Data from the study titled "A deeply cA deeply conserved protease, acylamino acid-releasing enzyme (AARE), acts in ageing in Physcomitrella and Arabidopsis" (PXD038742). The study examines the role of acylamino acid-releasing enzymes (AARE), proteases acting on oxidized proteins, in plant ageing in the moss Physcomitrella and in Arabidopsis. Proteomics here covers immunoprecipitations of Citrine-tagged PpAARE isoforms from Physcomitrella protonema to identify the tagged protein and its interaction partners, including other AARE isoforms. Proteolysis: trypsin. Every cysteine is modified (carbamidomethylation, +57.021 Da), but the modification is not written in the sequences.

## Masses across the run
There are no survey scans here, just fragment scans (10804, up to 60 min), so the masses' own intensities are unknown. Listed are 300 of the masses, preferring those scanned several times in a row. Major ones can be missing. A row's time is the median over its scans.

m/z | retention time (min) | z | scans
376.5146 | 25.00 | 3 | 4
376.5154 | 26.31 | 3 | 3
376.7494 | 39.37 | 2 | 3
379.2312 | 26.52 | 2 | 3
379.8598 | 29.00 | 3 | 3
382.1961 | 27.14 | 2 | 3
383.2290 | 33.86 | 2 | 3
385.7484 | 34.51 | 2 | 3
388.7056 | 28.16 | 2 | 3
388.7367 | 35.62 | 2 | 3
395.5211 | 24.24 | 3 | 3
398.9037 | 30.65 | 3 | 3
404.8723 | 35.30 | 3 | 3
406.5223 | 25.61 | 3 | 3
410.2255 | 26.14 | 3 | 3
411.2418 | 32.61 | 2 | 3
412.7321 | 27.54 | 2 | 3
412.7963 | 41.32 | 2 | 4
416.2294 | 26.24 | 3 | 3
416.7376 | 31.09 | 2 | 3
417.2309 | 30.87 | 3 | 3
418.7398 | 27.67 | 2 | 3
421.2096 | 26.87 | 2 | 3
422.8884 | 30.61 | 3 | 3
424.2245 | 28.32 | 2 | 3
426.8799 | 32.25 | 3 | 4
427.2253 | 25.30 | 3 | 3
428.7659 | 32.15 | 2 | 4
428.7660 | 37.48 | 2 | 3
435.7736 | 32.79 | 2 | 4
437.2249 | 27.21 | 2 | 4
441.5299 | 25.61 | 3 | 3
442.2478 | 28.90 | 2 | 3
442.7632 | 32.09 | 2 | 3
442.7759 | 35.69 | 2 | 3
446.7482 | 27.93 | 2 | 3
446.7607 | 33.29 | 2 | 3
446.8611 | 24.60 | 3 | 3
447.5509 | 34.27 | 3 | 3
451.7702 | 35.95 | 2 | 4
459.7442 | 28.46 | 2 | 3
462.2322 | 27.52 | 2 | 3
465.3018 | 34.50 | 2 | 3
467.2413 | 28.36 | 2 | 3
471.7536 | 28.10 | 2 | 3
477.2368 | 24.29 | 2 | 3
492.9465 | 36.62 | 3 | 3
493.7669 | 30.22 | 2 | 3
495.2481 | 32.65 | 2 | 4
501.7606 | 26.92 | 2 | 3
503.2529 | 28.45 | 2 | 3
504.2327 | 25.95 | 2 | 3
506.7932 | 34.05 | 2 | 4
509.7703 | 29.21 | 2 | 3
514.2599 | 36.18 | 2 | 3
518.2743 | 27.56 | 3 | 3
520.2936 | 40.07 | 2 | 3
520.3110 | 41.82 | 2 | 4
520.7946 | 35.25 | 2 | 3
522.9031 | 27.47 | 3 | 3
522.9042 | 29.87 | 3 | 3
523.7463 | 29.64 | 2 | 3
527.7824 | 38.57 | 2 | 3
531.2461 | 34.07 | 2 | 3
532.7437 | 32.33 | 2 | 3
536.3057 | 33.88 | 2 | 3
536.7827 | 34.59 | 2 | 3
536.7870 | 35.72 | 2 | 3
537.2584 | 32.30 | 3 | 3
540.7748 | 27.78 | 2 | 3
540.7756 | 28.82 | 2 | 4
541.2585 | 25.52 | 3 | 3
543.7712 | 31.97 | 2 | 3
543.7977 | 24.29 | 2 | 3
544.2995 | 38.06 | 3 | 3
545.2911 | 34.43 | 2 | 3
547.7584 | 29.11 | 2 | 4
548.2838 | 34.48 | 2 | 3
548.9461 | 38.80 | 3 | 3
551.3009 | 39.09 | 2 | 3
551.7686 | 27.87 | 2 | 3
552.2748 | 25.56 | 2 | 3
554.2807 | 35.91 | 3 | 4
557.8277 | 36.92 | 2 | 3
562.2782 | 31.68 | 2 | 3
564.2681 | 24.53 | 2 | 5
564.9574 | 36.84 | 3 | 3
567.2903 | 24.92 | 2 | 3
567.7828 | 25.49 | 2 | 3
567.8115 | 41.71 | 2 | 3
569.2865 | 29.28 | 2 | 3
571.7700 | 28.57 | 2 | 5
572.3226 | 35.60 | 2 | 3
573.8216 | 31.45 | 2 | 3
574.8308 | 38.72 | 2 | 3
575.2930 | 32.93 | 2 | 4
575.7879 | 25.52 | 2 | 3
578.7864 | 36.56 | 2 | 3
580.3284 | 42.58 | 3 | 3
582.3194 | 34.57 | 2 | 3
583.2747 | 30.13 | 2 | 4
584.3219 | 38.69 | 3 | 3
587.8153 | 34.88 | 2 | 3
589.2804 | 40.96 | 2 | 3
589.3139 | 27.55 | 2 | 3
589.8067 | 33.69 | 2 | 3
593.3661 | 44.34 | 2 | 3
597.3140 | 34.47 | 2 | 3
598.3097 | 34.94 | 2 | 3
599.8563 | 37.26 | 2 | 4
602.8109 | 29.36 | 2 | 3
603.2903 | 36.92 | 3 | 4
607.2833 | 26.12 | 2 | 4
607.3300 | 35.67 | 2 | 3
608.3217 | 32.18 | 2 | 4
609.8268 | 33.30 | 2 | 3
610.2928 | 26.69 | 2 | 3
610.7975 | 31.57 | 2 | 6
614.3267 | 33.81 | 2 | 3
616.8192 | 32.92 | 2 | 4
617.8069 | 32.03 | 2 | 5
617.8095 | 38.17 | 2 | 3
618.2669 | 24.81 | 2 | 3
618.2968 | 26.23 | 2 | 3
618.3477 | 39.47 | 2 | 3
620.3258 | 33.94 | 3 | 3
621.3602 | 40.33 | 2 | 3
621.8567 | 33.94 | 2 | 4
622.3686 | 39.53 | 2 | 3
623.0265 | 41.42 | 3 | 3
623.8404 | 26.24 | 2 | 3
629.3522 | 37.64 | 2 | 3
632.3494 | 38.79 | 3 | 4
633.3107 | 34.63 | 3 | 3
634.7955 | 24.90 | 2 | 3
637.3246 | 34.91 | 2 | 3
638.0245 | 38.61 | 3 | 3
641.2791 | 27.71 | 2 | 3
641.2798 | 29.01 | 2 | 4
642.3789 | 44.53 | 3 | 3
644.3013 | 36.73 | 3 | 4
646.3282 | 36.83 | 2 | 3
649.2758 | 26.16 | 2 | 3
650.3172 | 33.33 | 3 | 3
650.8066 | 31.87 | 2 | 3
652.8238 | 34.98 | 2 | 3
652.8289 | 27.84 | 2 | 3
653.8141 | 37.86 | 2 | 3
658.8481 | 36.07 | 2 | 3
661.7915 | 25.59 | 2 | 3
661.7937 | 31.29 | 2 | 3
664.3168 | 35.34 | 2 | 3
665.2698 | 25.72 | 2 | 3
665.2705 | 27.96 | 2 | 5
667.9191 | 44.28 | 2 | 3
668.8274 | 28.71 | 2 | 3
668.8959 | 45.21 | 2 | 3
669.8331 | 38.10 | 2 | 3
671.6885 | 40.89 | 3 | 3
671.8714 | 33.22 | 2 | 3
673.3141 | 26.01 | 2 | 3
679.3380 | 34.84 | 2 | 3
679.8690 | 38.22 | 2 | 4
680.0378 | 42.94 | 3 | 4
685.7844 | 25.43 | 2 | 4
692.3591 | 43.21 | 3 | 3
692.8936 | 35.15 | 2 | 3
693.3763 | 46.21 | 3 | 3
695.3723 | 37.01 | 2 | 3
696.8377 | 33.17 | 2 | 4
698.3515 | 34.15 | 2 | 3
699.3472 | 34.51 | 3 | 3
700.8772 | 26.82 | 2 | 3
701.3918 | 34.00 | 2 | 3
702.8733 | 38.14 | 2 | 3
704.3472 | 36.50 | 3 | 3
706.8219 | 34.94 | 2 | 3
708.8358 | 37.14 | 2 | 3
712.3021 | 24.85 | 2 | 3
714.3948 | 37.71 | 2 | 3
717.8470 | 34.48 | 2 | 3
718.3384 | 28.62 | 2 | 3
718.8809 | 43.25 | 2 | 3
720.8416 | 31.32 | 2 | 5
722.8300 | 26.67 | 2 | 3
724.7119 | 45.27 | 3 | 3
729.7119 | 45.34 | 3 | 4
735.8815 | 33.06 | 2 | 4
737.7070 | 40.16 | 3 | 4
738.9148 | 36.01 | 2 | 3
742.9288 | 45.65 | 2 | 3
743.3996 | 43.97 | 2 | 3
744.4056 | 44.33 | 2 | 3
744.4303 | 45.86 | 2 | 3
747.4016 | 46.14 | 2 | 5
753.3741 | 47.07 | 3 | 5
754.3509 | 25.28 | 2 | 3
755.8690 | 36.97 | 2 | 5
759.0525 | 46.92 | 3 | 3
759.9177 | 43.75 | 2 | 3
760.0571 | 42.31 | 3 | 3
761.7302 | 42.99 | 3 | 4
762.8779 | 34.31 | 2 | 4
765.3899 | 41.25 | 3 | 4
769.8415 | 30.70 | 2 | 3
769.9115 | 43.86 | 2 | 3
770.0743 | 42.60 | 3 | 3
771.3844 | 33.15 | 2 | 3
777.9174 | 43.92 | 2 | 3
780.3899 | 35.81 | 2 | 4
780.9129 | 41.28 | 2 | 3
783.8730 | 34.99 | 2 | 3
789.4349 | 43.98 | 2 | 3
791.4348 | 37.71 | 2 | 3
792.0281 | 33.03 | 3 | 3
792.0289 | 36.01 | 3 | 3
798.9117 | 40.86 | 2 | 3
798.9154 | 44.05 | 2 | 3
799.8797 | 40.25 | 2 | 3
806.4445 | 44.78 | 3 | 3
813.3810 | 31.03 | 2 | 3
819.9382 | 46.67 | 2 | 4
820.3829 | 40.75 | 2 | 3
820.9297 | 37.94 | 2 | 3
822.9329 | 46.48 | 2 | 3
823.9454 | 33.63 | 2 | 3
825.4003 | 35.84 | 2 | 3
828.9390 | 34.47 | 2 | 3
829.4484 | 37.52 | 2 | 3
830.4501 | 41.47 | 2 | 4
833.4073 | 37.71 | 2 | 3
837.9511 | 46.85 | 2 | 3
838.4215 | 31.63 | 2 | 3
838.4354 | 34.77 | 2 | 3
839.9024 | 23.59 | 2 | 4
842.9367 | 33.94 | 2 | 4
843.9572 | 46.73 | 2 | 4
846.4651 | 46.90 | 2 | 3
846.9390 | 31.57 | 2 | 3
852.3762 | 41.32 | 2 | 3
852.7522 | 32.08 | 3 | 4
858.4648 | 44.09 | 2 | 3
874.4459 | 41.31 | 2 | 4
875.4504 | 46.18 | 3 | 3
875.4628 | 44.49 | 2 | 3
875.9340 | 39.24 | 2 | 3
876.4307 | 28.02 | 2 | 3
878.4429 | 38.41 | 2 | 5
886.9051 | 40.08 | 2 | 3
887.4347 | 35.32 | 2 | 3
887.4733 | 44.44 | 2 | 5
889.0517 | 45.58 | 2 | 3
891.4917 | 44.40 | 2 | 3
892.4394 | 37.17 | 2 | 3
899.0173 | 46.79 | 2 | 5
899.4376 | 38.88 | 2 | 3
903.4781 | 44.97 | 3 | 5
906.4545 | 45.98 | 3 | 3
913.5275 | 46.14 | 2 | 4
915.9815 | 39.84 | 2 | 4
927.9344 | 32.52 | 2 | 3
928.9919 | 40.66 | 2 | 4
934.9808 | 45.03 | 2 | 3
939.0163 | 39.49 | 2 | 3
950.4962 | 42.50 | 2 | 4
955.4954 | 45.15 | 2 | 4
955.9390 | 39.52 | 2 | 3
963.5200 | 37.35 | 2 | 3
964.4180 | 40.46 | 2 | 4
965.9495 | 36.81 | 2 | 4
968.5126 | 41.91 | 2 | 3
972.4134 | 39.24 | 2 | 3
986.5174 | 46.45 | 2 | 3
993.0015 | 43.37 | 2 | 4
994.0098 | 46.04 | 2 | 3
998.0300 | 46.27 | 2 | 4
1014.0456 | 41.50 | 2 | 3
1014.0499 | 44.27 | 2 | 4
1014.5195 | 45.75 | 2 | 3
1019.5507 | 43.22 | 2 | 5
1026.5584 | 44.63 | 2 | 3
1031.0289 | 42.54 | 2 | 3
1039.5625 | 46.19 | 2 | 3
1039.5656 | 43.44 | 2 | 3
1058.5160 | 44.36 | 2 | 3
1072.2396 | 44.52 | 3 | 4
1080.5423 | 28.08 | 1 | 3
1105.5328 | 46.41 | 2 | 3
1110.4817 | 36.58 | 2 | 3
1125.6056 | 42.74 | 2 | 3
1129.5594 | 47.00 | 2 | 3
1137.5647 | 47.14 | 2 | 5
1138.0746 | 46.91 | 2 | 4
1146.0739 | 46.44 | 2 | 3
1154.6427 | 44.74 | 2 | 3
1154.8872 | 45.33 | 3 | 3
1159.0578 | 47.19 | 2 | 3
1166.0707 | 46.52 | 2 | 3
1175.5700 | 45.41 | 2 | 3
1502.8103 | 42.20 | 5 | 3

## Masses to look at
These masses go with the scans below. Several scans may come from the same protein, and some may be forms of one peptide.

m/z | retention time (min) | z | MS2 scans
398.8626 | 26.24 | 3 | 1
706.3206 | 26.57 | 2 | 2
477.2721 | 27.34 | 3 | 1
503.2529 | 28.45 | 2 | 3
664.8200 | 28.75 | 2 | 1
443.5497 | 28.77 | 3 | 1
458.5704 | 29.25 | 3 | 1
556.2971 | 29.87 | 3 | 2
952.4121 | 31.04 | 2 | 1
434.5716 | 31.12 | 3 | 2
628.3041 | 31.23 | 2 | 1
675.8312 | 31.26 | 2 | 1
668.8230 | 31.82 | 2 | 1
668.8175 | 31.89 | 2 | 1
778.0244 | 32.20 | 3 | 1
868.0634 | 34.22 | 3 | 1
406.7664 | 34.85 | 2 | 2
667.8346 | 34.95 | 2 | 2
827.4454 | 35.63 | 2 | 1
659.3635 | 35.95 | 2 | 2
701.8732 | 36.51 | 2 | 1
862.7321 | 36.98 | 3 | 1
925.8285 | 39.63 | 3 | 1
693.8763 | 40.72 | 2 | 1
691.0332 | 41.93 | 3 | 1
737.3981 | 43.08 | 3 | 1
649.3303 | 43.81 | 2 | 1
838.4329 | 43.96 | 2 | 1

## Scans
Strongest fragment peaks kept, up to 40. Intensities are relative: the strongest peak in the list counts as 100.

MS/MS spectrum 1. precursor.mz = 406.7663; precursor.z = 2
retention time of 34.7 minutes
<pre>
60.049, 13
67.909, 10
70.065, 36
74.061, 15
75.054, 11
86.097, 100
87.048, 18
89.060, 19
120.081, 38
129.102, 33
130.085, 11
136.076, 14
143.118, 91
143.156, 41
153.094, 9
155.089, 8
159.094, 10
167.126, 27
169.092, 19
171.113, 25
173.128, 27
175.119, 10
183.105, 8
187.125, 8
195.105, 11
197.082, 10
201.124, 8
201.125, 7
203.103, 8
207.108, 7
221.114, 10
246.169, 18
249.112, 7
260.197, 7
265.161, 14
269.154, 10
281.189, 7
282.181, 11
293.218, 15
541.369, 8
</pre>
Interpreted peaks:
| m/z | ion |
|---|---|
| 260.197 | y2 +IK |
| 541.369 | y5 +PAL |
| 171.113 | b2 +GI |
| 129.102 | y1-18 |
| 130.085 | y1-17 |
| 143.118 | a2 |
| 282.181 | internal PAL |
| 70.065 | Imm-P |
| 74.061 | Imm-T |
| 86.097 | Imm-L/I |
Assignment: GITPALIK
Reliability: fairly high, 90%
Source protein: Uncharacterized protein (LOC112287866, A9TQZ0, Physcomitrium patens)

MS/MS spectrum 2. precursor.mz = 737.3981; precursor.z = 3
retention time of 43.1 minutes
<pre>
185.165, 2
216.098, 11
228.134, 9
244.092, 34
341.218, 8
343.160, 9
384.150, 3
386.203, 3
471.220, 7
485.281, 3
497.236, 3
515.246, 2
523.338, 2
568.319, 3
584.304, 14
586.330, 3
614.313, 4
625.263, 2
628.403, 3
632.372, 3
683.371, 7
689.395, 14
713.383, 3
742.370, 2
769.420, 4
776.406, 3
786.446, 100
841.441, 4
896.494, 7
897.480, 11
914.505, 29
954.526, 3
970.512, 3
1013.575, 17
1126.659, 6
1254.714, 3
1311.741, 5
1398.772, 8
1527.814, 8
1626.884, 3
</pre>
Interpreted peaks: none made
Assignment: not identified

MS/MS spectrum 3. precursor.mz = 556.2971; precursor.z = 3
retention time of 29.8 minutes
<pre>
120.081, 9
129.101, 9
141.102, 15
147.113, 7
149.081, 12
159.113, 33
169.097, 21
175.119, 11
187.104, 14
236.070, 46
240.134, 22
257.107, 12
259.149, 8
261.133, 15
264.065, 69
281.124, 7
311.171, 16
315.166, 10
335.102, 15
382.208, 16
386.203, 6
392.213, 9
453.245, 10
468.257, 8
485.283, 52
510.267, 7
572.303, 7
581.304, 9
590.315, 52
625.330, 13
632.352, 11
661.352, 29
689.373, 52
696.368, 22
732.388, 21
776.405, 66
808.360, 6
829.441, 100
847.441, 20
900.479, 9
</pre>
Interpreted peaks:
| m/z | ion |
|---|---|
| 147.113 | y1 +K |
| 392.213 | y4 +TGS |
| 590.315 | y6 +PT |
| 661.352 | y7 +A |
| 732.388 | y8 +A |
| 829.441 | y9 +P |
| 900.479 | y10 +A |
| 315.166 | b3 +SVQ |
| 386.203 | b4 +A |
| 625.330 | b7 +PAA |
| 696.368 | b8 +A |
| 129.101 | y1-18 |
| 572.303 | y6-18 |
| 169.097 | b2-18 |
| 159.113 | a2 |
| 240.134 | internal APA |
| 311.171 | internal APAA |
| 382.208 | internal PAAAA |
| 453.245 | internal PAAAAA |
Assignment: SVQAPAAAAAPAAPTTGSK
Reliability: high, 99%
Source protein: TOG domain-containing protein (LOC112289069, A9RIM7, Physcomitrium patens)

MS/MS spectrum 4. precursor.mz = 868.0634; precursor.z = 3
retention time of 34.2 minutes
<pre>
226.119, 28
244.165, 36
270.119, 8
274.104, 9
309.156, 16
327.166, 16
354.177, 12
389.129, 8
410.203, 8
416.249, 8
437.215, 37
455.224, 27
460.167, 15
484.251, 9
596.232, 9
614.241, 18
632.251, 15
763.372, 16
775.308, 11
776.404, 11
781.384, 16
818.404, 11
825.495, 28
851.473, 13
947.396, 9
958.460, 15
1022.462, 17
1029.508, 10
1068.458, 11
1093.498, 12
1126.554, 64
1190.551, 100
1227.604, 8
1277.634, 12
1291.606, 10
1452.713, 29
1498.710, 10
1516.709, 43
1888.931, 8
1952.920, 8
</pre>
Interpreted peaks:
| m/z | ion |
|---|---|
| 244.165 | y2 +PK |
| 416.249 | y4 +AT |
| 818.404 | y7 +TWD |
| 1022.462 | y9 +GM[+15.9949] |
| 1093.498 | y10 +A |
| 1190.551 | y11 +P |
| 1291.606 | y12 +T |
| 1516.709 | y15 +PGA |
| 274.104 | b3 +ASD |
| 460.167 | b5 +AD |
| 632.251 | b7 +AT |
| 958.460 | y9-64 |
| 1126.554 | y11-64 |
| 1227.604 | y12-64 |
| 1452.713 | y15-64 |
| 1498.710 | y15-18 |
| 1952.920 | y21-18 |
| 614.241 | b7-18 |
| 1068.458 | b13-18 |
| 226.119 | internal PGA |
| 327.166 | internal ATPG |
| 354.177 | internal PGAGA |
| 389.129 | internal SDAD |
| 455.224 | internal PGAGAT |
Assignment: ASDADATPGAGATPGATPAGM[+15.9949]TWDATPK
Reliability: fairly high, 90%
Source protein: TOG domain-containing protein (LOC112289069, A9RIM7, Physcomitrium patens)

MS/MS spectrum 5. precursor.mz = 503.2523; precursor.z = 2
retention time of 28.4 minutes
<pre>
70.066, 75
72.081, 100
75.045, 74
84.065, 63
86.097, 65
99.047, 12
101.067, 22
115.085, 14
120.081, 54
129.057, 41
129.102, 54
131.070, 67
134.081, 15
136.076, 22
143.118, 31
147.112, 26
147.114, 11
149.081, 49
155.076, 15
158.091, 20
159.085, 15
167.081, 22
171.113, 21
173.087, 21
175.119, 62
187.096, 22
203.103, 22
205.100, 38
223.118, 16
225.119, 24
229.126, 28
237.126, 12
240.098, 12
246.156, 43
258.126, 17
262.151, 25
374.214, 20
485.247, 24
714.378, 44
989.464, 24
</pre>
Interpreted peaks:
| m/z | ion |
|---|---|
| 147.112 | y1 +K |
| 714.378 | y7 |
| 205.100 | b2 +FG |
| 129.102 | y1-18 |
| 70.066 | Imm-P |
| 86.097 | Imm-L/I |
| 120.081 | Imm-F |
Assignment: FGSPGEGNLK
Reliability: low, 55%
Source protein: Angustifolia1-2 (Ppan1-2, B9WZ82, Physcomitrium patens), if the peptide is right

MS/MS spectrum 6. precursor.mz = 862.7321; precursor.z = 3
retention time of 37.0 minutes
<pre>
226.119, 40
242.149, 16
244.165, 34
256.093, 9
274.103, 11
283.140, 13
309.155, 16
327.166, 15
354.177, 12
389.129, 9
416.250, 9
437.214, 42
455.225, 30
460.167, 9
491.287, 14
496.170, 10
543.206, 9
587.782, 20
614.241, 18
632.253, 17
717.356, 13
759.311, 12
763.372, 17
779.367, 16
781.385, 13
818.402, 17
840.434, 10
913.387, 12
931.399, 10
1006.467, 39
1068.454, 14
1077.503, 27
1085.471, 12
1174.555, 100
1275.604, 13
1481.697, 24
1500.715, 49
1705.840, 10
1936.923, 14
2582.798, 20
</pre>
Relative to scan 4, this peptide measures about 15.99 Da lighter. The peaks in common include that scan's b3, b5, b7, y2, y4 and y7. Moved by the same mass: scan 4's y9 to 1006.467, y10 to 1077.503, y11 to 1174.555, y12 to 1275.604, y15 to 1500.715.
Interpreted peaks:
| m/z | ion |
|---|---|
| 244.165 | y2 +PK |
| 416.250 | y4 +AT |
| 717.356 | y6 +WD |
| 818.402 | y7 +T |
| 1006.467 | y9 +GM |
| 1077.503 | y10 +A |
| 1174.555 | y11 +P |
| 587.782 | y11^2 |
| 1275.604 | y12 +T |
| 1500.715 | y15 +PGA |
| 274.103 | b3 +ASD |
| 460.167 | b5 +AD |
| 632.253 | b7 +AT |
| 1936.923 | y21-18 |
| 256.093 | b3-18 |
| 614.241 | b7-18 |
| 1068.454 | b13-18 |
| 226.119 | internal PGA |
| 283.140 | internal PGAG |
| 327.166 | internal ATPG |
| 354.177 | internal PGAGA |
| 389.129 | internal SDAD |
| 455.225 | internal PGAGAT |
Assignment: ASDADATPGAGATPGATPAGMTWDATPK
Reliability: fairly high, 90%
Source protein: TOG domain-containing protein (LOC112289069, A9RIM7, Physcomitrium patens)

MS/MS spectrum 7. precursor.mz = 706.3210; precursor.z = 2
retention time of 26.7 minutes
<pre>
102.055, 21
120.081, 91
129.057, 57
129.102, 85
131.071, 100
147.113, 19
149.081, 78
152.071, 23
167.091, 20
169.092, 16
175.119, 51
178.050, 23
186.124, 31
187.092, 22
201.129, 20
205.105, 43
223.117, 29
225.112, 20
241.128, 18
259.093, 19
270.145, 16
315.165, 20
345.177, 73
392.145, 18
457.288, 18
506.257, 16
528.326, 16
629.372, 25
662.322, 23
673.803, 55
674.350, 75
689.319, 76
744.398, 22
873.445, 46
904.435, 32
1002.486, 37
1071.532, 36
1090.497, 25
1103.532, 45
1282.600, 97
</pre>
Interpreted peaks:
| m/z | ion |
|---|---|
| 147.113 | y1 +K |
| 506.257 | y5 |
| 674.350 | y7 +PA |
| 904.435 | y9 +TE |
| 1090.497 | y11 +GE |
| 129.102 | y1-18 |
| 102.055 | Imm-E |
| 120.081 | Imm-F |
Assignment: SSFGETEPASNGTK
Reliability: fairly high, 90%
Source protein: MI domain-containing protein (LOC112278360, A0A2K1IAX4, Physcomitrium patens)

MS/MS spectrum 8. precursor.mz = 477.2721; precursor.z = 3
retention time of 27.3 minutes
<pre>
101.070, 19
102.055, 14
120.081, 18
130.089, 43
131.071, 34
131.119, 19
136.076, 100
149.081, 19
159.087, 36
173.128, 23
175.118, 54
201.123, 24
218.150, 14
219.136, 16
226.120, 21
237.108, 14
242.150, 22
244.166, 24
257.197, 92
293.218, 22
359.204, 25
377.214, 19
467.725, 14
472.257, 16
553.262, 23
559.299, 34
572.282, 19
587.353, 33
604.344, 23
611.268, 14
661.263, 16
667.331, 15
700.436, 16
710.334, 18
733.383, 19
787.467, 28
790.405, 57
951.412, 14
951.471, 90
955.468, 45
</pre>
Interpreted peaks:
| m/z | ion |
|---|---|
| 244.166 | y2 +PK |
| 587.353 | y5 +TNK |
| 700.436 | y6 +I |
| 787.467 | y7 +S |
| 242.150 | b2 +LQ |
| 101.070 | Imm-Q |
Assignment: LQATTQSITNKPK
Reliability: fairly high, 90%
Source protein: Translation initiation factor IF-3 (LOC112291549, A0A2K1JGJ2, Physcomitrium patens)

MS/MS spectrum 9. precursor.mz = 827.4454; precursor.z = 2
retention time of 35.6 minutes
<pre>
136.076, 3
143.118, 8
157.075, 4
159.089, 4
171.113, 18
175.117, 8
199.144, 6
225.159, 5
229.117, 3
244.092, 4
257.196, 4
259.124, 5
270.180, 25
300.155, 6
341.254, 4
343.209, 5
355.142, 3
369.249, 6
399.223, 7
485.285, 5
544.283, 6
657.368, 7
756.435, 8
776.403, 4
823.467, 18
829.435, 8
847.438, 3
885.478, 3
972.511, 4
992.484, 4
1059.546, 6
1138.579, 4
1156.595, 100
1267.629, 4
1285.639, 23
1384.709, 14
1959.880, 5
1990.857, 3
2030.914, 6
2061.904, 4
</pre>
Interpreted peaks:
| m/z | ion |
|---|---|
| 175.117 | y1 +R |
| 343.209 | y3 +PA |
| 544.283 | y5 +SN |
| 657.368 | y6 +L |
| 756.435 | y7 +V |
| 885.478 | y8 +E |
| 972.511 | y9 +S |
| 1059.546 | y10 +S |
| 1156.595 | y11 +P |
| 1285.639 | y12 +E |
| 1384.709 | y13 +V |
| 171.113 | b2 +AV |
| 270.180 | b3 +V |
| 369.249 | b4 +V |
| 1138.579 | y11-18 |
| 1267.629 | y12-18 |
| 143.118 | a2 |
| 341.254 | a4 |
| 199.144 | internal VV |
| 229.117 | internal VE |
Assignment: AVVVEPSSEVLSNPAR
Reliability: high, 99%
Source protein: 26S proteasome non-ATPase regulatory subunit 1 homolog (LOC112285722, A0A2K1K7G0, Physcomitrium patens)

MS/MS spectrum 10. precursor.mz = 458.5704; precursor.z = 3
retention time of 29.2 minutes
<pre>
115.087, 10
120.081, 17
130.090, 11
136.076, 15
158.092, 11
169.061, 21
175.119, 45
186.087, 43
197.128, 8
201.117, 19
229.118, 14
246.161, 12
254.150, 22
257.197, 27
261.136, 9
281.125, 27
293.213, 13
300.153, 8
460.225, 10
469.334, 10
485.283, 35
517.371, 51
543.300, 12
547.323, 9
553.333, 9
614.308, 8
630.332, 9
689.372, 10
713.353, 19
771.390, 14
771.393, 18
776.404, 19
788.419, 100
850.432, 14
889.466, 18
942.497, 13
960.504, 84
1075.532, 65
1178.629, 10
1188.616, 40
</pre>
Interpreted peaks:
| m/z | ion |
|---|---|
| 175.119 | y1 +R |
| 788.419 | y7 |
| 889.466 | y8 +T |
| 960.504 | y9 +A |
| 1075.532 | y10 +D |
| 1188.616 | y11 +L |
| 186.087 | b2 +AN |
| 201.117 | y3-17^2 |
| 543.300 | y5-17 |
| 771.393 | y7-17 |
| 942.497 | y9-18 |
| 169.061 | b2-17 |
| 158.092 | a2 |
| 229.118 | internal LD |
| 300.153 | internal LDA |
| 614.308 | internal PMAASR |
Assignment: ANLDATPMAASRR
Reliability: high, 99%
Source protein: TOG domain-containing protein (LOC112289069, A9RIM7, Physcomitrium patens)

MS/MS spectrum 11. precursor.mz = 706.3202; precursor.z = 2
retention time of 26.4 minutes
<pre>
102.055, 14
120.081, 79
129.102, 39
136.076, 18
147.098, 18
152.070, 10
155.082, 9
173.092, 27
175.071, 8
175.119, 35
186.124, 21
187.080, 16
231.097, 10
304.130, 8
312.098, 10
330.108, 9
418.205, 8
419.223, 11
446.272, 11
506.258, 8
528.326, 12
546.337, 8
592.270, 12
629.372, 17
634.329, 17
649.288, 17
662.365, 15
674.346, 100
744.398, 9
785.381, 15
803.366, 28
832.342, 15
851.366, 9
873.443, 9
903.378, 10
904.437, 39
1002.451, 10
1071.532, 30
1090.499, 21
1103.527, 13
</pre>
Same precursor as scan 7 and at about the same time. Shared peaks include that scan's y5, y7, y9 and y11.
Interpreted peaks:
| m/z | ion |
|---|---|
| 419.223 | y4 |
| 506.258 | y5 +S |
| 674.346 | y7 +PA |
| 904.437 | y9 +TE |
| 1090.499 | y11 +GE |
| 175.071 | b2 +SS |
| 129.102 | y1-18 |
| 785.381 | y8-18 |
| 304.130 | b3-18 |
| 102.055 | Imm-E |
| 120.081 | Imm-F |
Assignment: SSFGETEPASNGTK
Reliability: fairly high, 90%
Source protein: MI domain-containing protein (LOC112278360, A0A2K1IAX4, Physcomitrium patens)

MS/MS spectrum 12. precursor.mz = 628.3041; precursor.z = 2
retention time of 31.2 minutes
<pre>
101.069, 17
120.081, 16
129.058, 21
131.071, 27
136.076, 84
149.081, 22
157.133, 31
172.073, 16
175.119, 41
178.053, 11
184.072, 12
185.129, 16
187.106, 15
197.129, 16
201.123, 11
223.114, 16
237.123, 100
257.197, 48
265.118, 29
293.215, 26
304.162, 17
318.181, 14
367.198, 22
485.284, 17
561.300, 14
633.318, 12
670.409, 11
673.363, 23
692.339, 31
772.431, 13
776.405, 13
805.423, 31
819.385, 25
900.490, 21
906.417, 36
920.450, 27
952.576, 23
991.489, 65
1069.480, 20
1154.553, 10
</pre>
Interpreted peaks:
| m/z | ion |
|---|---|
| 175.119 | y1 +R |
| 304.162 | y2 +E |
| 561.300 | y4 +KE |
| 692.339 | y5 +M |
| 805.423 | y6 +I |
| 920.450 | y7 +D |
| 991.489 | y8 +A |
| 1154.553 | y9 +Y |
| 265.118 | b2 +TY |
| 237.123 | a2 |
| 136.076 | Imm-Y |
Assignment: TYADIMKEER
Reliability: high, 99%
Source protein: TOG domain-containing protein (LOC112289069, A9RIM7, Physcomitrium patens)

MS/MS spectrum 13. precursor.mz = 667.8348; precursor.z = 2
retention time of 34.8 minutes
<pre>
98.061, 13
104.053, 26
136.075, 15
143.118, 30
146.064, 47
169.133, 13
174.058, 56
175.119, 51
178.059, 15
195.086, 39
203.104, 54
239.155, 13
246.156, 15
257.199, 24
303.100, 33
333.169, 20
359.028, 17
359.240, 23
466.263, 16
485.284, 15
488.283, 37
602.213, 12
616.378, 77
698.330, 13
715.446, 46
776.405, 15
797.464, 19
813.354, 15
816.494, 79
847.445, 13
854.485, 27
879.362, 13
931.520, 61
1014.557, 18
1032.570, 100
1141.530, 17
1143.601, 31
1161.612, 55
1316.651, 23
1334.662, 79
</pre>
Interpreted peaks:
| m/z | ion |
|---|---|
| 175.119 | y1 +R |
| 246.156 | y2 +A |
| 359.240 | y3 +I |
| 488.283 | y4 +E |
| 616.378 | y5 +K |
| 715.446 | y6 +V |
| 816.494 | y7 +T |
| 931.520 | y8 +D |
| 466.263 | y8^2 |
| 1032.570 | y9 +T |
| 1161.612 | y10 +E |
| 174.058 | b1 +[+42.0106]-M |
| 303.100 | b2 +E |
| 1014.557 | y9-18 |
| 1143.601 | y10-18 |
| 602.213 | b5-18 |
| 146.064 | a1 |
| 1334.662 | prec |
| 104.053 | Imm-M |
Assignment: [+42.0106]-METDTVKEIAR
Reliability: high, 99%
Source protein: TOG domain-containing protein (LOC112289069, A9RIM7, Physcomitrium patens)

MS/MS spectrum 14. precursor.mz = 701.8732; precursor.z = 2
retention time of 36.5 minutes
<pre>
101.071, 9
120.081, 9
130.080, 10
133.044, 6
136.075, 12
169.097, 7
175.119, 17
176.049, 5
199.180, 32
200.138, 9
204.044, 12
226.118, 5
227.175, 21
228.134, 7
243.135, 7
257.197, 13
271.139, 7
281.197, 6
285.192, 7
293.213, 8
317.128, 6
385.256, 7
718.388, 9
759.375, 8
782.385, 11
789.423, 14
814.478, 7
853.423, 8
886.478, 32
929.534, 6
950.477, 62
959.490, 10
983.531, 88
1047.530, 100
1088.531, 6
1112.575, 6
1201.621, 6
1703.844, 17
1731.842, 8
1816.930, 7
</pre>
Interpreted peaks:
| m/z | ion |
|---|---|
| 175.119 | y1 +R |
| 385.256 | y3 +PI |
| 782.385 | y6 +SYM[+15.9949] |
| 853.423 | y7 +A |
| 950.477 | y8 +P |
| 1047.530 | y9 +P |
| 227.175 | b2 +IL |
| 718.388 | y6-64 |
| 789.423 | y7-64 |
| 886.478 | y8-64 |
| 983.531 | y9-64 |
| 1112.575 | y10-64 |
| 199.180 | a2 |
| 169.097 | internal PA |
| 243.135 | internal LE |
| 136.075 | Imm-Y |
Assignment: ILEPPASYM[+15.9949]PIR
Reliability: high, 99%
Source protein: TOG domain-containing protein (LOC112289069, A9RIM7, Physcomitrium patens)

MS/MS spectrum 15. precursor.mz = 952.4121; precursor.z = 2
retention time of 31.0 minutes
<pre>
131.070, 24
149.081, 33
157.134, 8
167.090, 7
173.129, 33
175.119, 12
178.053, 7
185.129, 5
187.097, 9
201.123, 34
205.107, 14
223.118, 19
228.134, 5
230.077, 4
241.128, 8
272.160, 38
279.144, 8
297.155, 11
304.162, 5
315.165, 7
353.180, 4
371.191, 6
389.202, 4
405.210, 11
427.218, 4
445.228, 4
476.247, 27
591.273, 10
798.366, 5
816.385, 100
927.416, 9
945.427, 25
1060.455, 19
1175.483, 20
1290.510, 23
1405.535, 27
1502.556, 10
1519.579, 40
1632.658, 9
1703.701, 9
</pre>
Interpreted peaks:
| m/z | ion |
|---|---|
| 175.119 | y1 +R |
| 304.162 | y2 +E |
| 405.210 | y3 +T |
| 476.247 | y4 +A |
| 591.273 | y5 +D |
| 816.385 | y7 +PQ |
| 945.427 | y8 +E |
| 1060.455 | y9 +D |
| 1175.483 | y10 +D |
| 1290.510 | y11 +D |
| 1405.535 | y12 +D |
| 1519.579 | y13 +N |
| 1632.658 | y14 +L |
| 1703.701 | y15 +A |
| 201.123 | b2 +SI |
| 272.160 | b3 +A |
| 927.416 | y8-18 |
| 1502.556 | y13-17 |
| 173.129 | a2 |
| 157.134 | internal IA-28 |
| 185.129 | internal IA |
| 228.134 | internal LN |
| 230.077 | internal ND |
Assignment: SIALNDDDDEPQDATER
Reliability: high, 99%
Source protein: TOG domain-containing protein (LOC112289069, A9RIM7, Physcomitrium patens)

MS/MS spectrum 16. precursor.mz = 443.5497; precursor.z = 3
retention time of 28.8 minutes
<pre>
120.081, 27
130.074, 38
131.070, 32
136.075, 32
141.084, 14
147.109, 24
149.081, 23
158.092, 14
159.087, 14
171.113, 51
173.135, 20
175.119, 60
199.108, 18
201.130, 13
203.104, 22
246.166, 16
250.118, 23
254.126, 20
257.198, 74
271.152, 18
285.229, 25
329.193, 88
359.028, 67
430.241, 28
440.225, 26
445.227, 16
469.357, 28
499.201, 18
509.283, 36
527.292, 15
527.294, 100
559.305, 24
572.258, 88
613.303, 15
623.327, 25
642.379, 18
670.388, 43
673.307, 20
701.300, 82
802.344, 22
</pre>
Interpreted peaks:
| m/z | ion |
|---|---|
| 175.119 | y1 +R |
| 329.193 | y3 +PG |
| 430.241 | y4 +T |
| 527.294 | y5 +P |
| 271.152 | b2 +NR |
| 572.258 | b4 +WD |
| 701.300 | b5 +E |
| 802.344 | b6 +T |
| 158.092 | y1-17 |
| 509.283 | y5-18 |
| 254.126 | b2-17 |
| 673.307 | a5 |
| 171.113 | internal TP-28 |
| 199.108 | internal TP |
Assignment: NRWDETPTPGR
Reliability: high, 99%
Source protein: TOG domain-containing protein (LOC112289069, A9RIM7, Physcomitrium patens)

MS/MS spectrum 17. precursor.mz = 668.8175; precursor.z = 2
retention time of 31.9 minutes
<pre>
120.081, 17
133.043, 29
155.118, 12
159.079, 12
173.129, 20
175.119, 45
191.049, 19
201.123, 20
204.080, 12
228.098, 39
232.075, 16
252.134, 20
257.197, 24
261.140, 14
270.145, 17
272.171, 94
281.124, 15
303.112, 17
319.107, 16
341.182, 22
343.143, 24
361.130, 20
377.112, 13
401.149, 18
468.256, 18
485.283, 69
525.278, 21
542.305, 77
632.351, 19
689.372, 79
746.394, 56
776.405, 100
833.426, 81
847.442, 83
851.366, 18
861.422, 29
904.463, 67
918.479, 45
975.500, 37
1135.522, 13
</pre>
Interpreted peaks:
| m/z | ion |
|---|---|
| 175.119 | y1 +R |
| 272.171 | y2 +P |
| 861.422 | y7 |
| 159.079 | b2 +AS |
| 228.098 | b3-18 |
| 120.081 | Imm-F |
Assignment: ASSMVFQAQDPR
Reliability: fairly high, 90%
Source protein: Angustifolia1-2 (Ppan1-2, B9WZ82, Physcomitrium patens)

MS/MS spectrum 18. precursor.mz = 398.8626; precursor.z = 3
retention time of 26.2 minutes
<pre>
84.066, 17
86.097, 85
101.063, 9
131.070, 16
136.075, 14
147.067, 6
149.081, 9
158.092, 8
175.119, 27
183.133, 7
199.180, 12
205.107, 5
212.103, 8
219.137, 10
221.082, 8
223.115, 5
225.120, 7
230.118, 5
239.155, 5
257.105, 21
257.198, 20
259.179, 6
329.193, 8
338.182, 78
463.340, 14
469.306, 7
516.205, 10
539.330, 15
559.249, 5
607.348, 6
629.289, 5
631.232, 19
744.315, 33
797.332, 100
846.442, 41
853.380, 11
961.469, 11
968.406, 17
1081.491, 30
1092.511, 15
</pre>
Interpreted peaks:
| m/z | ion |
|---|---|
| 175.119 | y1 +R |
| 338.182 | y2 +Y |
| 853.380 | y6 |
| 968.406 | y7 +D |
| 1081.491 | y8 +I |
| 158.092 | y1-17 |
| 199.180 | a2 |
| 516.205 | internal DRED |
| 86.097 | Imm-L/I |
| 136.075 | Imm-Y |
Assignment: IIDREDDYR
Reliability: high, 99%
Source protein: TOG domain-containing protein (LOC112289069, A9RIM7, Physcomitrium patens)

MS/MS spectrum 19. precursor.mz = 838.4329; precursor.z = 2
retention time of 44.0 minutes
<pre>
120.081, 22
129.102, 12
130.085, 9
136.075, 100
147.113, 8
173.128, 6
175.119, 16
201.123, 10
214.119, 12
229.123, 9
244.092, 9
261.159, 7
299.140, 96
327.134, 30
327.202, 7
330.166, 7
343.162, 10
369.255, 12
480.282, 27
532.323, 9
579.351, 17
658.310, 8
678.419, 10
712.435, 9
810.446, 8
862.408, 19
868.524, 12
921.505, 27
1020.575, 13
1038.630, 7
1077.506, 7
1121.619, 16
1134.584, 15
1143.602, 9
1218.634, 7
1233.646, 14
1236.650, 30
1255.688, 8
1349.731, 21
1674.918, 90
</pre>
Interpreted peaks:
| m/z | ion |
|---|---|
| 147.113 | y1 +K |
| 480.282 | y4 +SFV |
| 579.351 | y5 +V |
| 678.419 | y6 +V |
| 921.505 | y8 +NE |
| 1020.575 | y9 +V |
| 1121.619 | y10 +T |
| 1236.650 | y11 +D |
| 1349.731 | y12 +L |
| 327.134 | b2 +YY |
| 129.102 | y1-18 |
| 130.085 | y1-17 |
| 1218.634 | y11-18 |
| 299.140 | a2 |
| 173.128 | internal TV-28 |
| 201.123 | internal TV |
| 214.119 | internal VN |
| 244.092 | internal NE |
| 330.166 | internal LDT |
| 343.162 | internal VNE |
| 120.081 | Imm-F |
| 136.075 | Imm-Y |
Assignment: YYLDTVNEVVSFVK
Reliability: high, 99%
Source protein: alpha,alpha-trehalose-phosphate synthase (UDP-forming) (PHYPA_007836, A0A2K1KK53, Physcomitrium patens)

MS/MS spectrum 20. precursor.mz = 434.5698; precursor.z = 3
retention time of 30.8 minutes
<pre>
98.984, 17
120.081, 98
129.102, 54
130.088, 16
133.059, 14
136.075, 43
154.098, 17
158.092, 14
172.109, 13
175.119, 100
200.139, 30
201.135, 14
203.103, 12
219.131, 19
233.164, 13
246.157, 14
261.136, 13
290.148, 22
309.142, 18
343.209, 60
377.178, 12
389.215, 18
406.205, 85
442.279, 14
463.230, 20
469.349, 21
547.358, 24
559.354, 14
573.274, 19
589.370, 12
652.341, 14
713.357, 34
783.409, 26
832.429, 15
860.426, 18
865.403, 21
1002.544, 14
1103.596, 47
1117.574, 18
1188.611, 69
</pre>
Interpreted peaks:
| m/z | ion |
|---|---|
| 175.119 | y1 +R |
| 246.157 | y2 +A |
| 343.209 | y3 +P |
| 172.109 | y3^2 |
| 442.279 | y4 +V |
| 1002.544 | y9 |
| 1117.574 | y10 +D |
| 1188.611 | y11 +A |
| 713.357 | b7 |
| 860.426 | b8 +F |
| 158.092 | y1-17 |
| 832.429 | a8 |
| 120.081 | Imm-F |
Assignment: IADRGAEFVPAR
Reliability: high, 99%
Source protein: TOG domain-containing protein (LOC112289069, A9RIM7, Physcomitrium patens)

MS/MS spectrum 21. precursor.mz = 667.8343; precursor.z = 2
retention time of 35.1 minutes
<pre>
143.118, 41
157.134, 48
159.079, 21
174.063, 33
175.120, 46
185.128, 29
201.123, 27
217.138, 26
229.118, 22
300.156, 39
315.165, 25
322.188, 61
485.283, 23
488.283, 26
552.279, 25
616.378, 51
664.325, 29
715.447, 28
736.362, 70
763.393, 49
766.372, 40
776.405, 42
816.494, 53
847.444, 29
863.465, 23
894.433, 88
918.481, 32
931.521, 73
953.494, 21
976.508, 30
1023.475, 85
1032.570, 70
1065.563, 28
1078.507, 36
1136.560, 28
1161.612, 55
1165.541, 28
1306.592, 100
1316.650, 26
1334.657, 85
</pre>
The same precursor as scan 13 and at about the same time. The peaks in common include that scan's y1, y4, y5, y6, y7, y8, y9 and y10.
Interpreted peaks:
| m/z | ion |
|---|---|
| 175.120 | y1 +R |
| 488.283 | y4 +EIA |
| 616.378 | y5 +K |
| 715.447 | y6 +V |
| 816.494 | y7 +T |
| 931.521 | y8 +D |
| 1032.570 | y9 +T |
| 1161.612 | y10 +E |
| 1334.657 | prec |
Assignment: [+42.0106]-METDTVKEIAR
Reliability: high, 99%
Source protein: TOG domain-containing protein (LOC112289069, A9RIM7, Physcomitrium patens)

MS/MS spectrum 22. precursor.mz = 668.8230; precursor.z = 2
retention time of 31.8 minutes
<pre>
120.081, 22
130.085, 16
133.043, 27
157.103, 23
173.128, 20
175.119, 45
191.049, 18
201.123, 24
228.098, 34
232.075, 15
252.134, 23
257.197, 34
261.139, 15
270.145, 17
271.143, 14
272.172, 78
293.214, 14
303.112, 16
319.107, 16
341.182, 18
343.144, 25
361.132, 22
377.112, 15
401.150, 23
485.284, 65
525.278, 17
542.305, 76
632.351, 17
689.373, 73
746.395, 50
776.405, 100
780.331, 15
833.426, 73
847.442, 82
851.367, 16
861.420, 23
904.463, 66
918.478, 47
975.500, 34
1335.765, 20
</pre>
Same precursor as scan 17 and at about the same time. The peaks in common include that scan's y1, y2 and y7.
Interpreted peaks:
| m/z | ion |
|---|---|
| 175.119 | y1 +R |
| 272.172 | y2 +P |
| 861.420 | y7 |
| 228.098 | b3-18 |
| 120.081 | Imm-F |
Assignment: ASSMVFQAQDPR
Reliability: fairly high, 90%
Source protein: Angustifolia1-2 (Ppan1-2, B9WZ82, Physcomitrium patens)

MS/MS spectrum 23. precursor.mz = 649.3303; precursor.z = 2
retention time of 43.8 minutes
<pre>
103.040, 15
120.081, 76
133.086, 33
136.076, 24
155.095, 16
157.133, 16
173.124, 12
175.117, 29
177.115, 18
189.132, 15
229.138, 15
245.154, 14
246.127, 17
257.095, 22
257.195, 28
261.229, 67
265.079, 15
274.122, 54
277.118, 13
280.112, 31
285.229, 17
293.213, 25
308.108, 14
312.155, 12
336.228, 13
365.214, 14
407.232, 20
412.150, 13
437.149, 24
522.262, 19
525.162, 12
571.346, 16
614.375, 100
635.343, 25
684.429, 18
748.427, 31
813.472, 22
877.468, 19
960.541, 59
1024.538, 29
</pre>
Interpreted peaks:
| m/z | ion |
|---|---|
| 407.232 | y3 +M[+15.9949]LK |
| 522.262 | y4 +D |
| 635.343 | y5 +L |
| 748.427 | y6 +L |
| 877.468 | y7 +E |
| 1024.538 | y8 +F |
| 274.122 | b2 +IC |
| 571.346 | y5-64 |
| 684.429 | y6-64 |
| 813.472 | y7-64 |
| 960.541 | y8-64 |
| 246.127 | a2 |
| 437.149 | internal CFE |
| 120.081 | Imm-F |
Assignment: ICFELLDM[+15.9949]LK
Reliability: high, 99%
Source protein: TOG domain-containing protein (LOC112289069, A9RIM7, Physcomitrium patens)

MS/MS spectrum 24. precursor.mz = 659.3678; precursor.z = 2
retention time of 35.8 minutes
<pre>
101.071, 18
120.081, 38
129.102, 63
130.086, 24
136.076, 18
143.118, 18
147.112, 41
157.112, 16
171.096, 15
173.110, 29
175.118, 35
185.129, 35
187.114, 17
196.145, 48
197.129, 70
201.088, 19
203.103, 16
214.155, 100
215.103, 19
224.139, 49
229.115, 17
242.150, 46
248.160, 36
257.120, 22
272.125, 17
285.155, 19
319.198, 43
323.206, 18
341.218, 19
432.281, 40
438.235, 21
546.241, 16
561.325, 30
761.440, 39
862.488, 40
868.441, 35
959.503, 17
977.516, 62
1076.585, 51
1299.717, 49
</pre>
Interpreted peaks:
| m/z | ion |
|---|---|
| 147.112 | y1 +K |
| 248.160 | y2 +T |
| 319.198 | y3 +A |
| 432.281 | y4 +I |
| 561.325 | y5 +E |
| 761.440 | y7 +TV |
| 862.488 | y8 +T |
| 977.516 | y9 +D |
| 1076.585 | y10 +V |
| 242.150 | b2 +QL |
| 341.218 | b3 +V |
| 129.102 | y1-18 |
| 130.086 | y1-17 |
| 959.503 | y9-18 |
| 224.139 | b2-18 |
| 323.206 | b3-18 |
| 438.235 | b4-18 |
| 868.441 | b8-18 |
| 101.071 | a1 |
| 214.155 | a2 |
| 185.129 | internal IA |
| 203.103 | internal TT |
| 215.103 | internal VD |
Assignment: QLVDTTVEIATK
Reliability: high, 99%
Source protein: TOG domain-containing protein (LOC112289069, A9RIM7, Physcomitrium patens)

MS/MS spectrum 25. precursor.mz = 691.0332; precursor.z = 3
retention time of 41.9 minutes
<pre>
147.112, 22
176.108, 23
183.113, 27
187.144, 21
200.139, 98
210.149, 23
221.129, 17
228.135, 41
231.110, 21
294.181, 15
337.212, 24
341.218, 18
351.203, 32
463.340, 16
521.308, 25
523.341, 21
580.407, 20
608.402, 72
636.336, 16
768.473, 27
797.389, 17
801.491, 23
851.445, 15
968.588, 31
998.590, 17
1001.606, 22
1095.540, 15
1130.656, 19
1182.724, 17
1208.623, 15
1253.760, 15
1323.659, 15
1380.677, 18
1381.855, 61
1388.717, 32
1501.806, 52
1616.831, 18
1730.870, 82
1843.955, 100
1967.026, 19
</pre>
Interpreted peaks:
| m/z | ion |
|---|---|
| 147.112 | y1 +K |
| 294.181 | y2 +F |
| 351.203 | y3 +G |
| 176.108 | y3^2 |
| 521.308 | y5 +GI |
| 636.336 | y6 +D |
| 1388.717 | y13 |
| 1501.806 | y14 +I |
| 1616.831 | y15 +D |
| 1730.870 | y16 +N |
| 1843.955 | y17 +I |
| 228.135 | b2 +NL |
| 341.218 | b3 +I |
| 200.139 | a2 |
Assignment: NLINDIPRGEVVDDGIGFK
Reliability: high, 99%
Source protein: TOG domain-containing protein (LOC112289069, A9RIM7, Physcomitrium patens)

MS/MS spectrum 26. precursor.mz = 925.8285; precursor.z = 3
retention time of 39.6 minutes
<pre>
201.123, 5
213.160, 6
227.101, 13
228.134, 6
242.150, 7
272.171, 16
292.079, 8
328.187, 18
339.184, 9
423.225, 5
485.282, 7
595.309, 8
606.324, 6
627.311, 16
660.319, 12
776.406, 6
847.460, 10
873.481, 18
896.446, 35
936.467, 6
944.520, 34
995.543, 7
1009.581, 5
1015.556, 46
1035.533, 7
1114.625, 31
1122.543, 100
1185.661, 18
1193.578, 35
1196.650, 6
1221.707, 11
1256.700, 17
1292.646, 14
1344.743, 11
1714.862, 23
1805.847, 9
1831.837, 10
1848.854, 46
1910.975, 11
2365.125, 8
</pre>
Interpreted peaks:
| m/z | ion |
|---|---|
| 272.171 | y2 +PR |
| 627.311 | y5 +PEE |
| 896.446 | y8 +PTA |
| 1122.543 | y10 +PE |
| 1193.578 | y11 +A |
| 1292.646 | y12 +V |
| 242.150 | b3 +AVA |
| 847.460 | b10 |
| 944.520 | b11 +P |
| 1015.556 | b12 +A |
| 1114.625 | b13 +V |
| 1185.661 | b14 +A |
| 1256.700 | b15 +A |
| 227.101 | internal PE |
| 228.134 | internal VQ |
Assignment: AVAPPAPTAAPAVAAVQVAPEPTAPEEPR
Reliability: fairly high, 90%
Source protein: Dihydrolipoamide acetyltransferase component of pyruvate dehydrogenase complex (LOC112279806, A0A2K1KW62, Physcomitrium patens)

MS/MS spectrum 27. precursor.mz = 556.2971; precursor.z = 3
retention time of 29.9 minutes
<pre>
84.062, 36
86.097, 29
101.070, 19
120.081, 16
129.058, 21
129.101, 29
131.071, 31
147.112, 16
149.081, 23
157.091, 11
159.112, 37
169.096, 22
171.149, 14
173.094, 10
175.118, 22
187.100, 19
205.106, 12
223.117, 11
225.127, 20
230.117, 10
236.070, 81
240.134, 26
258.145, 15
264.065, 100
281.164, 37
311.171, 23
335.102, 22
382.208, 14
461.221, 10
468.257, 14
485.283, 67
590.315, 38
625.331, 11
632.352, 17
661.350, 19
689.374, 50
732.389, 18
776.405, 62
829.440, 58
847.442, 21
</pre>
The same precursor as scan 3 and at about the same time. Shared peaks include that scan's b7, y1, y6, y7, y8 and y9.
Interpreted peaks:
| m/z | ion |
|---|---|
| 147.112 | y1 +K |
| 590.315 | y6 |
| 661.350 | y7 +A |
| 732.389 | y8 +A |
| 829.440 | y9 +P |
| 625.331 | b7 |
| 129.101 | y1-18 |
| 169.096 | b2-18 |
| 159.112 | a2 |
| 101.070 | Imm-Q |
Assignment: SVQAPAAAAAPAAPTTGSK
Reliability: fairly high, 90%
Source protein: TOG domain-containing protein (LOC112289069, A9RIM7, Physcomitrium patens)

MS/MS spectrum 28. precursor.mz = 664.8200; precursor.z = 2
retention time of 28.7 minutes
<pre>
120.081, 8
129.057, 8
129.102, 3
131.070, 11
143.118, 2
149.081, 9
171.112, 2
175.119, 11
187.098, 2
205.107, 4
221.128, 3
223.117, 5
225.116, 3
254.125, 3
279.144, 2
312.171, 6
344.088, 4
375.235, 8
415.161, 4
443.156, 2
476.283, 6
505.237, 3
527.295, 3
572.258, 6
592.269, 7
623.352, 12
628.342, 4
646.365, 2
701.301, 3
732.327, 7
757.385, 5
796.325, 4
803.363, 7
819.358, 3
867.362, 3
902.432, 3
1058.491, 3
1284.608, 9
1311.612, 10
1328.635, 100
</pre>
The same neutral mass as scan 16, at another charge and at about the same time. Shared peaks include scan 16's b4, b5, y1 and y5.
Interpreted peaks:
| m/z | ion |
|---|---|
| 175.119 | y1 +R |
| 527.295 | y5 |
| 628.342 | y6 +T |
| 757.385 | y7 +E |
| 1058.491 | y9 +WD |
| 572.258 | b4 |
| 701.301 | b5 +E |
| 312.171 | y3-17 |
| 254.125 | b2-17 |
| 1328.635 | prec |
Assignment: NRWDETPTPGR
Reliability: fairly high, 90%
Source protein: TOG domain-containing protein (LOC112289069, A9RIM7, Physcomitrium patens)

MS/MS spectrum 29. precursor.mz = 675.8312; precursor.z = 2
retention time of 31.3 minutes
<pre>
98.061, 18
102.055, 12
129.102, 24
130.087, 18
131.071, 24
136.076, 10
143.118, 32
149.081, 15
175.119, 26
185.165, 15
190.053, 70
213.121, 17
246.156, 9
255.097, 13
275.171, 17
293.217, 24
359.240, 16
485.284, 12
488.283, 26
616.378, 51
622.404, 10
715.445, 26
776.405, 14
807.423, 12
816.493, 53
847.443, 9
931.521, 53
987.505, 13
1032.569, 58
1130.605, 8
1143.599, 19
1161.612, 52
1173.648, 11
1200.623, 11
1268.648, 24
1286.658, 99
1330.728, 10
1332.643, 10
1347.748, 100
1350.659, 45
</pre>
Relative to scan 13, this peptide measures about 15.99 Da heavier. Shared peaks include that scan's y3, y4, y5, y6, y7, y8, y9 and y10. Shifted by that mass: that scan's b1 to 190.053.
Interpreted peaks:
| m/z | ion |
|---|---|
| 175.119 | y1 +R |
| 246.156 | y2 +A |
| 359.240 | y3 +I |
| 488.283 | y4 +E |
| 616.378 | y5 +K |
| 715.445 | y6 +V |
| 816.493 | y7 +T |
| 931.521 | y8 +D |
| 1032.569 | y9 +T |
| 1161.612 | y10 +E |
| 190.053 | b1 +[+42.0106]-M[+15.9949] |
| 1143.599 | y10-18 |
| 255.097 | b2-64 |
| 1350.659 | prec |
| 102.055 | Imm-E |
Assignment: [+42.0106]-M[+15.9949]ETDTVKEIAR
Reliability: high, 99%
Source protein: TOG domain-containing protein (LOC112289069, A9RIM7, Physcomitrium patens)

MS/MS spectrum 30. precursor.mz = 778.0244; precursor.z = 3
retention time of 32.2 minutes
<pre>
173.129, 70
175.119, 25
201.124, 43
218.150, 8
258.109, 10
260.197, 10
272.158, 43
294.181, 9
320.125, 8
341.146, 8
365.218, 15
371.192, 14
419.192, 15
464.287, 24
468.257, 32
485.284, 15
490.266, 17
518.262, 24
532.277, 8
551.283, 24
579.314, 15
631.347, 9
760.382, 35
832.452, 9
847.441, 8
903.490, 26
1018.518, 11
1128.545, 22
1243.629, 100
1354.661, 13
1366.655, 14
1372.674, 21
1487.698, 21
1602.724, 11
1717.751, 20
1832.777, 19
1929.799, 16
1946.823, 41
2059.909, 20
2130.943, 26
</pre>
Interpreted peaks:
| m/z | ion |
|---|---|
| 218.150 | y2 +AK |
| 832.452 | y7 |
| 903.490 | y8 +A |
| 1018.518 | y9 +D |
| 1243.629 | y11 +PQ |
| 1372.674 | y12 +E |
| 1487.698 | y13 +D |
| 1602.724 | y14 +D |
| 1717.751 | y15 +D |
| 1832.777 | y16 +D |
| 1946.823 | y17 +N |
| 2059.909 | y18 +L |
| 2130.943 | y19 +A |
| 201.124 | b2 +SI |
| 272.158 | b3 +A |
| 1354.661 | y12-18 |
| 1929.799 | y17-17 |
| 173.129 | a2 |
| 341.146 | internal PQD |
Assignment: SIALNDDDDEPQDATEREVAK via the M+1 peak
Reliability: high, 99%
Source protein: TOG domain-containing protein (LOC112289069, A9RIM7, Physcomitrium patens)

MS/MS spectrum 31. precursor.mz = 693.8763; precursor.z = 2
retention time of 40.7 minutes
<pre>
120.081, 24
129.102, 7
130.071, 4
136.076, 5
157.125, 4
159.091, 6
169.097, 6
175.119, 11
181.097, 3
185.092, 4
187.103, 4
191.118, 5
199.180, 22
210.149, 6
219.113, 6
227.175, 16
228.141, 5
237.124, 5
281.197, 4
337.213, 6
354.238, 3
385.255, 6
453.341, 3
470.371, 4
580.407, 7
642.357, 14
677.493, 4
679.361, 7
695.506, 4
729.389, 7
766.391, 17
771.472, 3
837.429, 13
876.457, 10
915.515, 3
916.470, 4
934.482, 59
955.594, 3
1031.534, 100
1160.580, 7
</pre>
Against scan 14, this peptide measures about 15.99 Da lighter. Shared peaks include scan 14's b2, y1 and y3. Moved by the same mass: that scan's y6 to 766.391, y7 to 837.429, y8 to 934.482, y9 to 1031.534.
Interpreted peaks:
| m/z | ion |
|---|---|
| 175.119 | y1 +R |
| 385.255 | y3 +PI |
| 679.361 | y5 +YM |
| 766.391 | y6 +S |
| 837.429 | y7 +A |
| 934.482 | y8 +P |
| 1031.534 | y9 +P |
| 1160.580 | y10 +E |
| 227.175 | b2 +IL |
| 916.470 | y8-18 |
| 199.180 | a2 |
| 169.097 | internal PA |
| 136.076 | Imm-Y |
Assignment: ILEPPASYMPIR
Reliability: high, 99%
Source protein: TOG domain-containing protein (LOC112289069, A9RIM7, Physcomitrium patens)

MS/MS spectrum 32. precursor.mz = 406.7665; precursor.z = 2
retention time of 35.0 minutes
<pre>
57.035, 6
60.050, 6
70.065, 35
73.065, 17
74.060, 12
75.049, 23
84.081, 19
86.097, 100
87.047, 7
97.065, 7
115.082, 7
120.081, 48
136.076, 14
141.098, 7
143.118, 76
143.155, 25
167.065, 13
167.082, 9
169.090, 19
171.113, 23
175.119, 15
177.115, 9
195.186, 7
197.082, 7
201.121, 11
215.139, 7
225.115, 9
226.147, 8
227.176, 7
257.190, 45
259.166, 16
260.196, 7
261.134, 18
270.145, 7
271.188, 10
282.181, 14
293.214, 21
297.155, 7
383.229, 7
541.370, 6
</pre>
Same precursor as scan 1 and at about the same time. The peaks in common include that scan's b2, y2 and y5.
Interpreted peaks:
| m/z | ion |
|---|---|
| 260.196 | y2 +IK |
| 541.370 | y5 +PAL |
| 271.188 | y5^2 |
| 171.113 | b2 +GI |
| 143.118 | a2 |
| 270.145 | internal TPA |
| 282.181 | internal PAL |
| 383.229 | internal ITPA |
| 70.065 | Imm-P |
| 74.060 | Imm-T |
| 84.081 | Imm-K-17 |
| 86.097 | Imm-L/I |
Assignment: GITPALIK
Reliability: fairly high, 90%
Source protein: Uncharacterized protein (LOC112287866, A9TQZ0, Physcomitrium patens)

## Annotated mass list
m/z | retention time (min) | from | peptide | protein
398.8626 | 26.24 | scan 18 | IIDREDDYR | TOG domain-containing protein (A9RIM7)
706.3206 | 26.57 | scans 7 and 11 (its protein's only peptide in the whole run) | SSFGETEPASNGTK | MI domain-containing protein (A0A2K1IAX4) (rests on one peptide)
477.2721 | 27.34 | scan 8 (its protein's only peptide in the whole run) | LQATTQSITNKPK | Translation initiation factor IF-3 (A0A2K1JGJ2) (rests on one peptide)
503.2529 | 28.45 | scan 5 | FGSPGEGNLK (uncertain) | Ppan1-2, if the peptide is right
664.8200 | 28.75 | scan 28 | NRWDETPTPGR | TOG domain-containing protein (A9RIM7)
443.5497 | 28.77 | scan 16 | NRWDETPTPGR | TOG domain-containing protein (A9RIM7)
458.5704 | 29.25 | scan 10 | ANLDATPMAASRR | TOG domain-containing protein (A9RIM7)
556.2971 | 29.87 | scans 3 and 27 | SVQAPAAAAAPAAPTTGSK | TOG domain-containing protein (A9RIM7)
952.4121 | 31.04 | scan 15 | SIALNDDDDEPQDATER | TOG domain-containing protein (A9RIM7)
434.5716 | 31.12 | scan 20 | IADRGAEFVPAR | TOG domain-containing protein (A9RIM7)
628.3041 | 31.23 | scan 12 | TYADIMKEER | TOG domain-containing protein (A9RIM7)
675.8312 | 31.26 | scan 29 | [+42.0106]-M[+15.9949]ETDTVKEIAR | TOG domain-containing protein (A9RIM7)
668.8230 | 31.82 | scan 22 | ASSMVFQAQDPR | Ppan1-2
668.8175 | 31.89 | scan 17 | ASSMVFQAQDPR | Ppan1-2
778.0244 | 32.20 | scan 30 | SIALNDDDDEPQDATEREVAK via the M+1 peak | TOG domain-containing protein (A9RIM7)
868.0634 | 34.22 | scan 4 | ASDADATPGAGATPGATPAGM[+15.9949]TWDATPK | TOG domain-containing protein (A9RIM7)
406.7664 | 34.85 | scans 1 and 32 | GITPALIK | Uncharacterized protein (A9TQZ0)
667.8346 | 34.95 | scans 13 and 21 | [+42.0106]-METDTVKEIAR | TOG domain-containing protein (A9RIM7)
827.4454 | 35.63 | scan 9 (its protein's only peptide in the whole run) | AVVVEPSSEVLSNPAR | 26S proteasome non-ATPase regulatory subunit 1 homolog (A0A2K1K7G0) (rests on one peptide)
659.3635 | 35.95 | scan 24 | QLVDTTVEIATK | TOG domain-containing protein (A9RIM7)
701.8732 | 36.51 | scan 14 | ILEPPASYM[+15.9949]PIR | TOG domain-containing protein (A9RIM7)
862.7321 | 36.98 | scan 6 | ASDADATPGAGATPGATPAGMTWDATPK | TOG domain-containing protein (A9RIM7)
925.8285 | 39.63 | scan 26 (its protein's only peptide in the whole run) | AVAPPAPTAAPAVAAVQVAPEPTAPEEPR | Dihydrolipoamide acetyltransferase component of pyruvate dehydrogenase complex (A0A2K1KW62) (rests on one peptide)
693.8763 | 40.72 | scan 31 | ILEPPASYMPIR | TOG domain-containing protein (A9RIM7)
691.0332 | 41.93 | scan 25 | NLINDIPRGEVVDDGIGFK | TOG domain-containing protein (A9RIM7)
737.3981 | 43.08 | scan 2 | not assigned | -
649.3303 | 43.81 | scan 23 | ICFELLDM[+15.9949]LK | TOG domain-containing protein (A9RIM7)
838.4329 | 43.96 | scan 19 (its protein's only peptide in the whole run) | YYLDTVNEVVSFVK | alpha,alpha-trehalose-phosphate synthase (UDP-forming) (A0A2K1KK53) (rests on one peptide)

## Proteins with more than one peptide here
- Scans 3, 4, 6, 10, 12, 13, 14, 15, 16, 18, 20, 21, 23, 24, 25, 27, 28, 29, 30 and 31: 14 peptides of TOG domain-containing protein (LOC112289069, A9RIM7, Physcomitrium patens). These scans cover residues 1-11, 48-68, 78-96, 101-109, 138-147, 188-206, 250-301, 400-411, 819-830, 1030-1041 and 1046-1055 of its 1292 residues.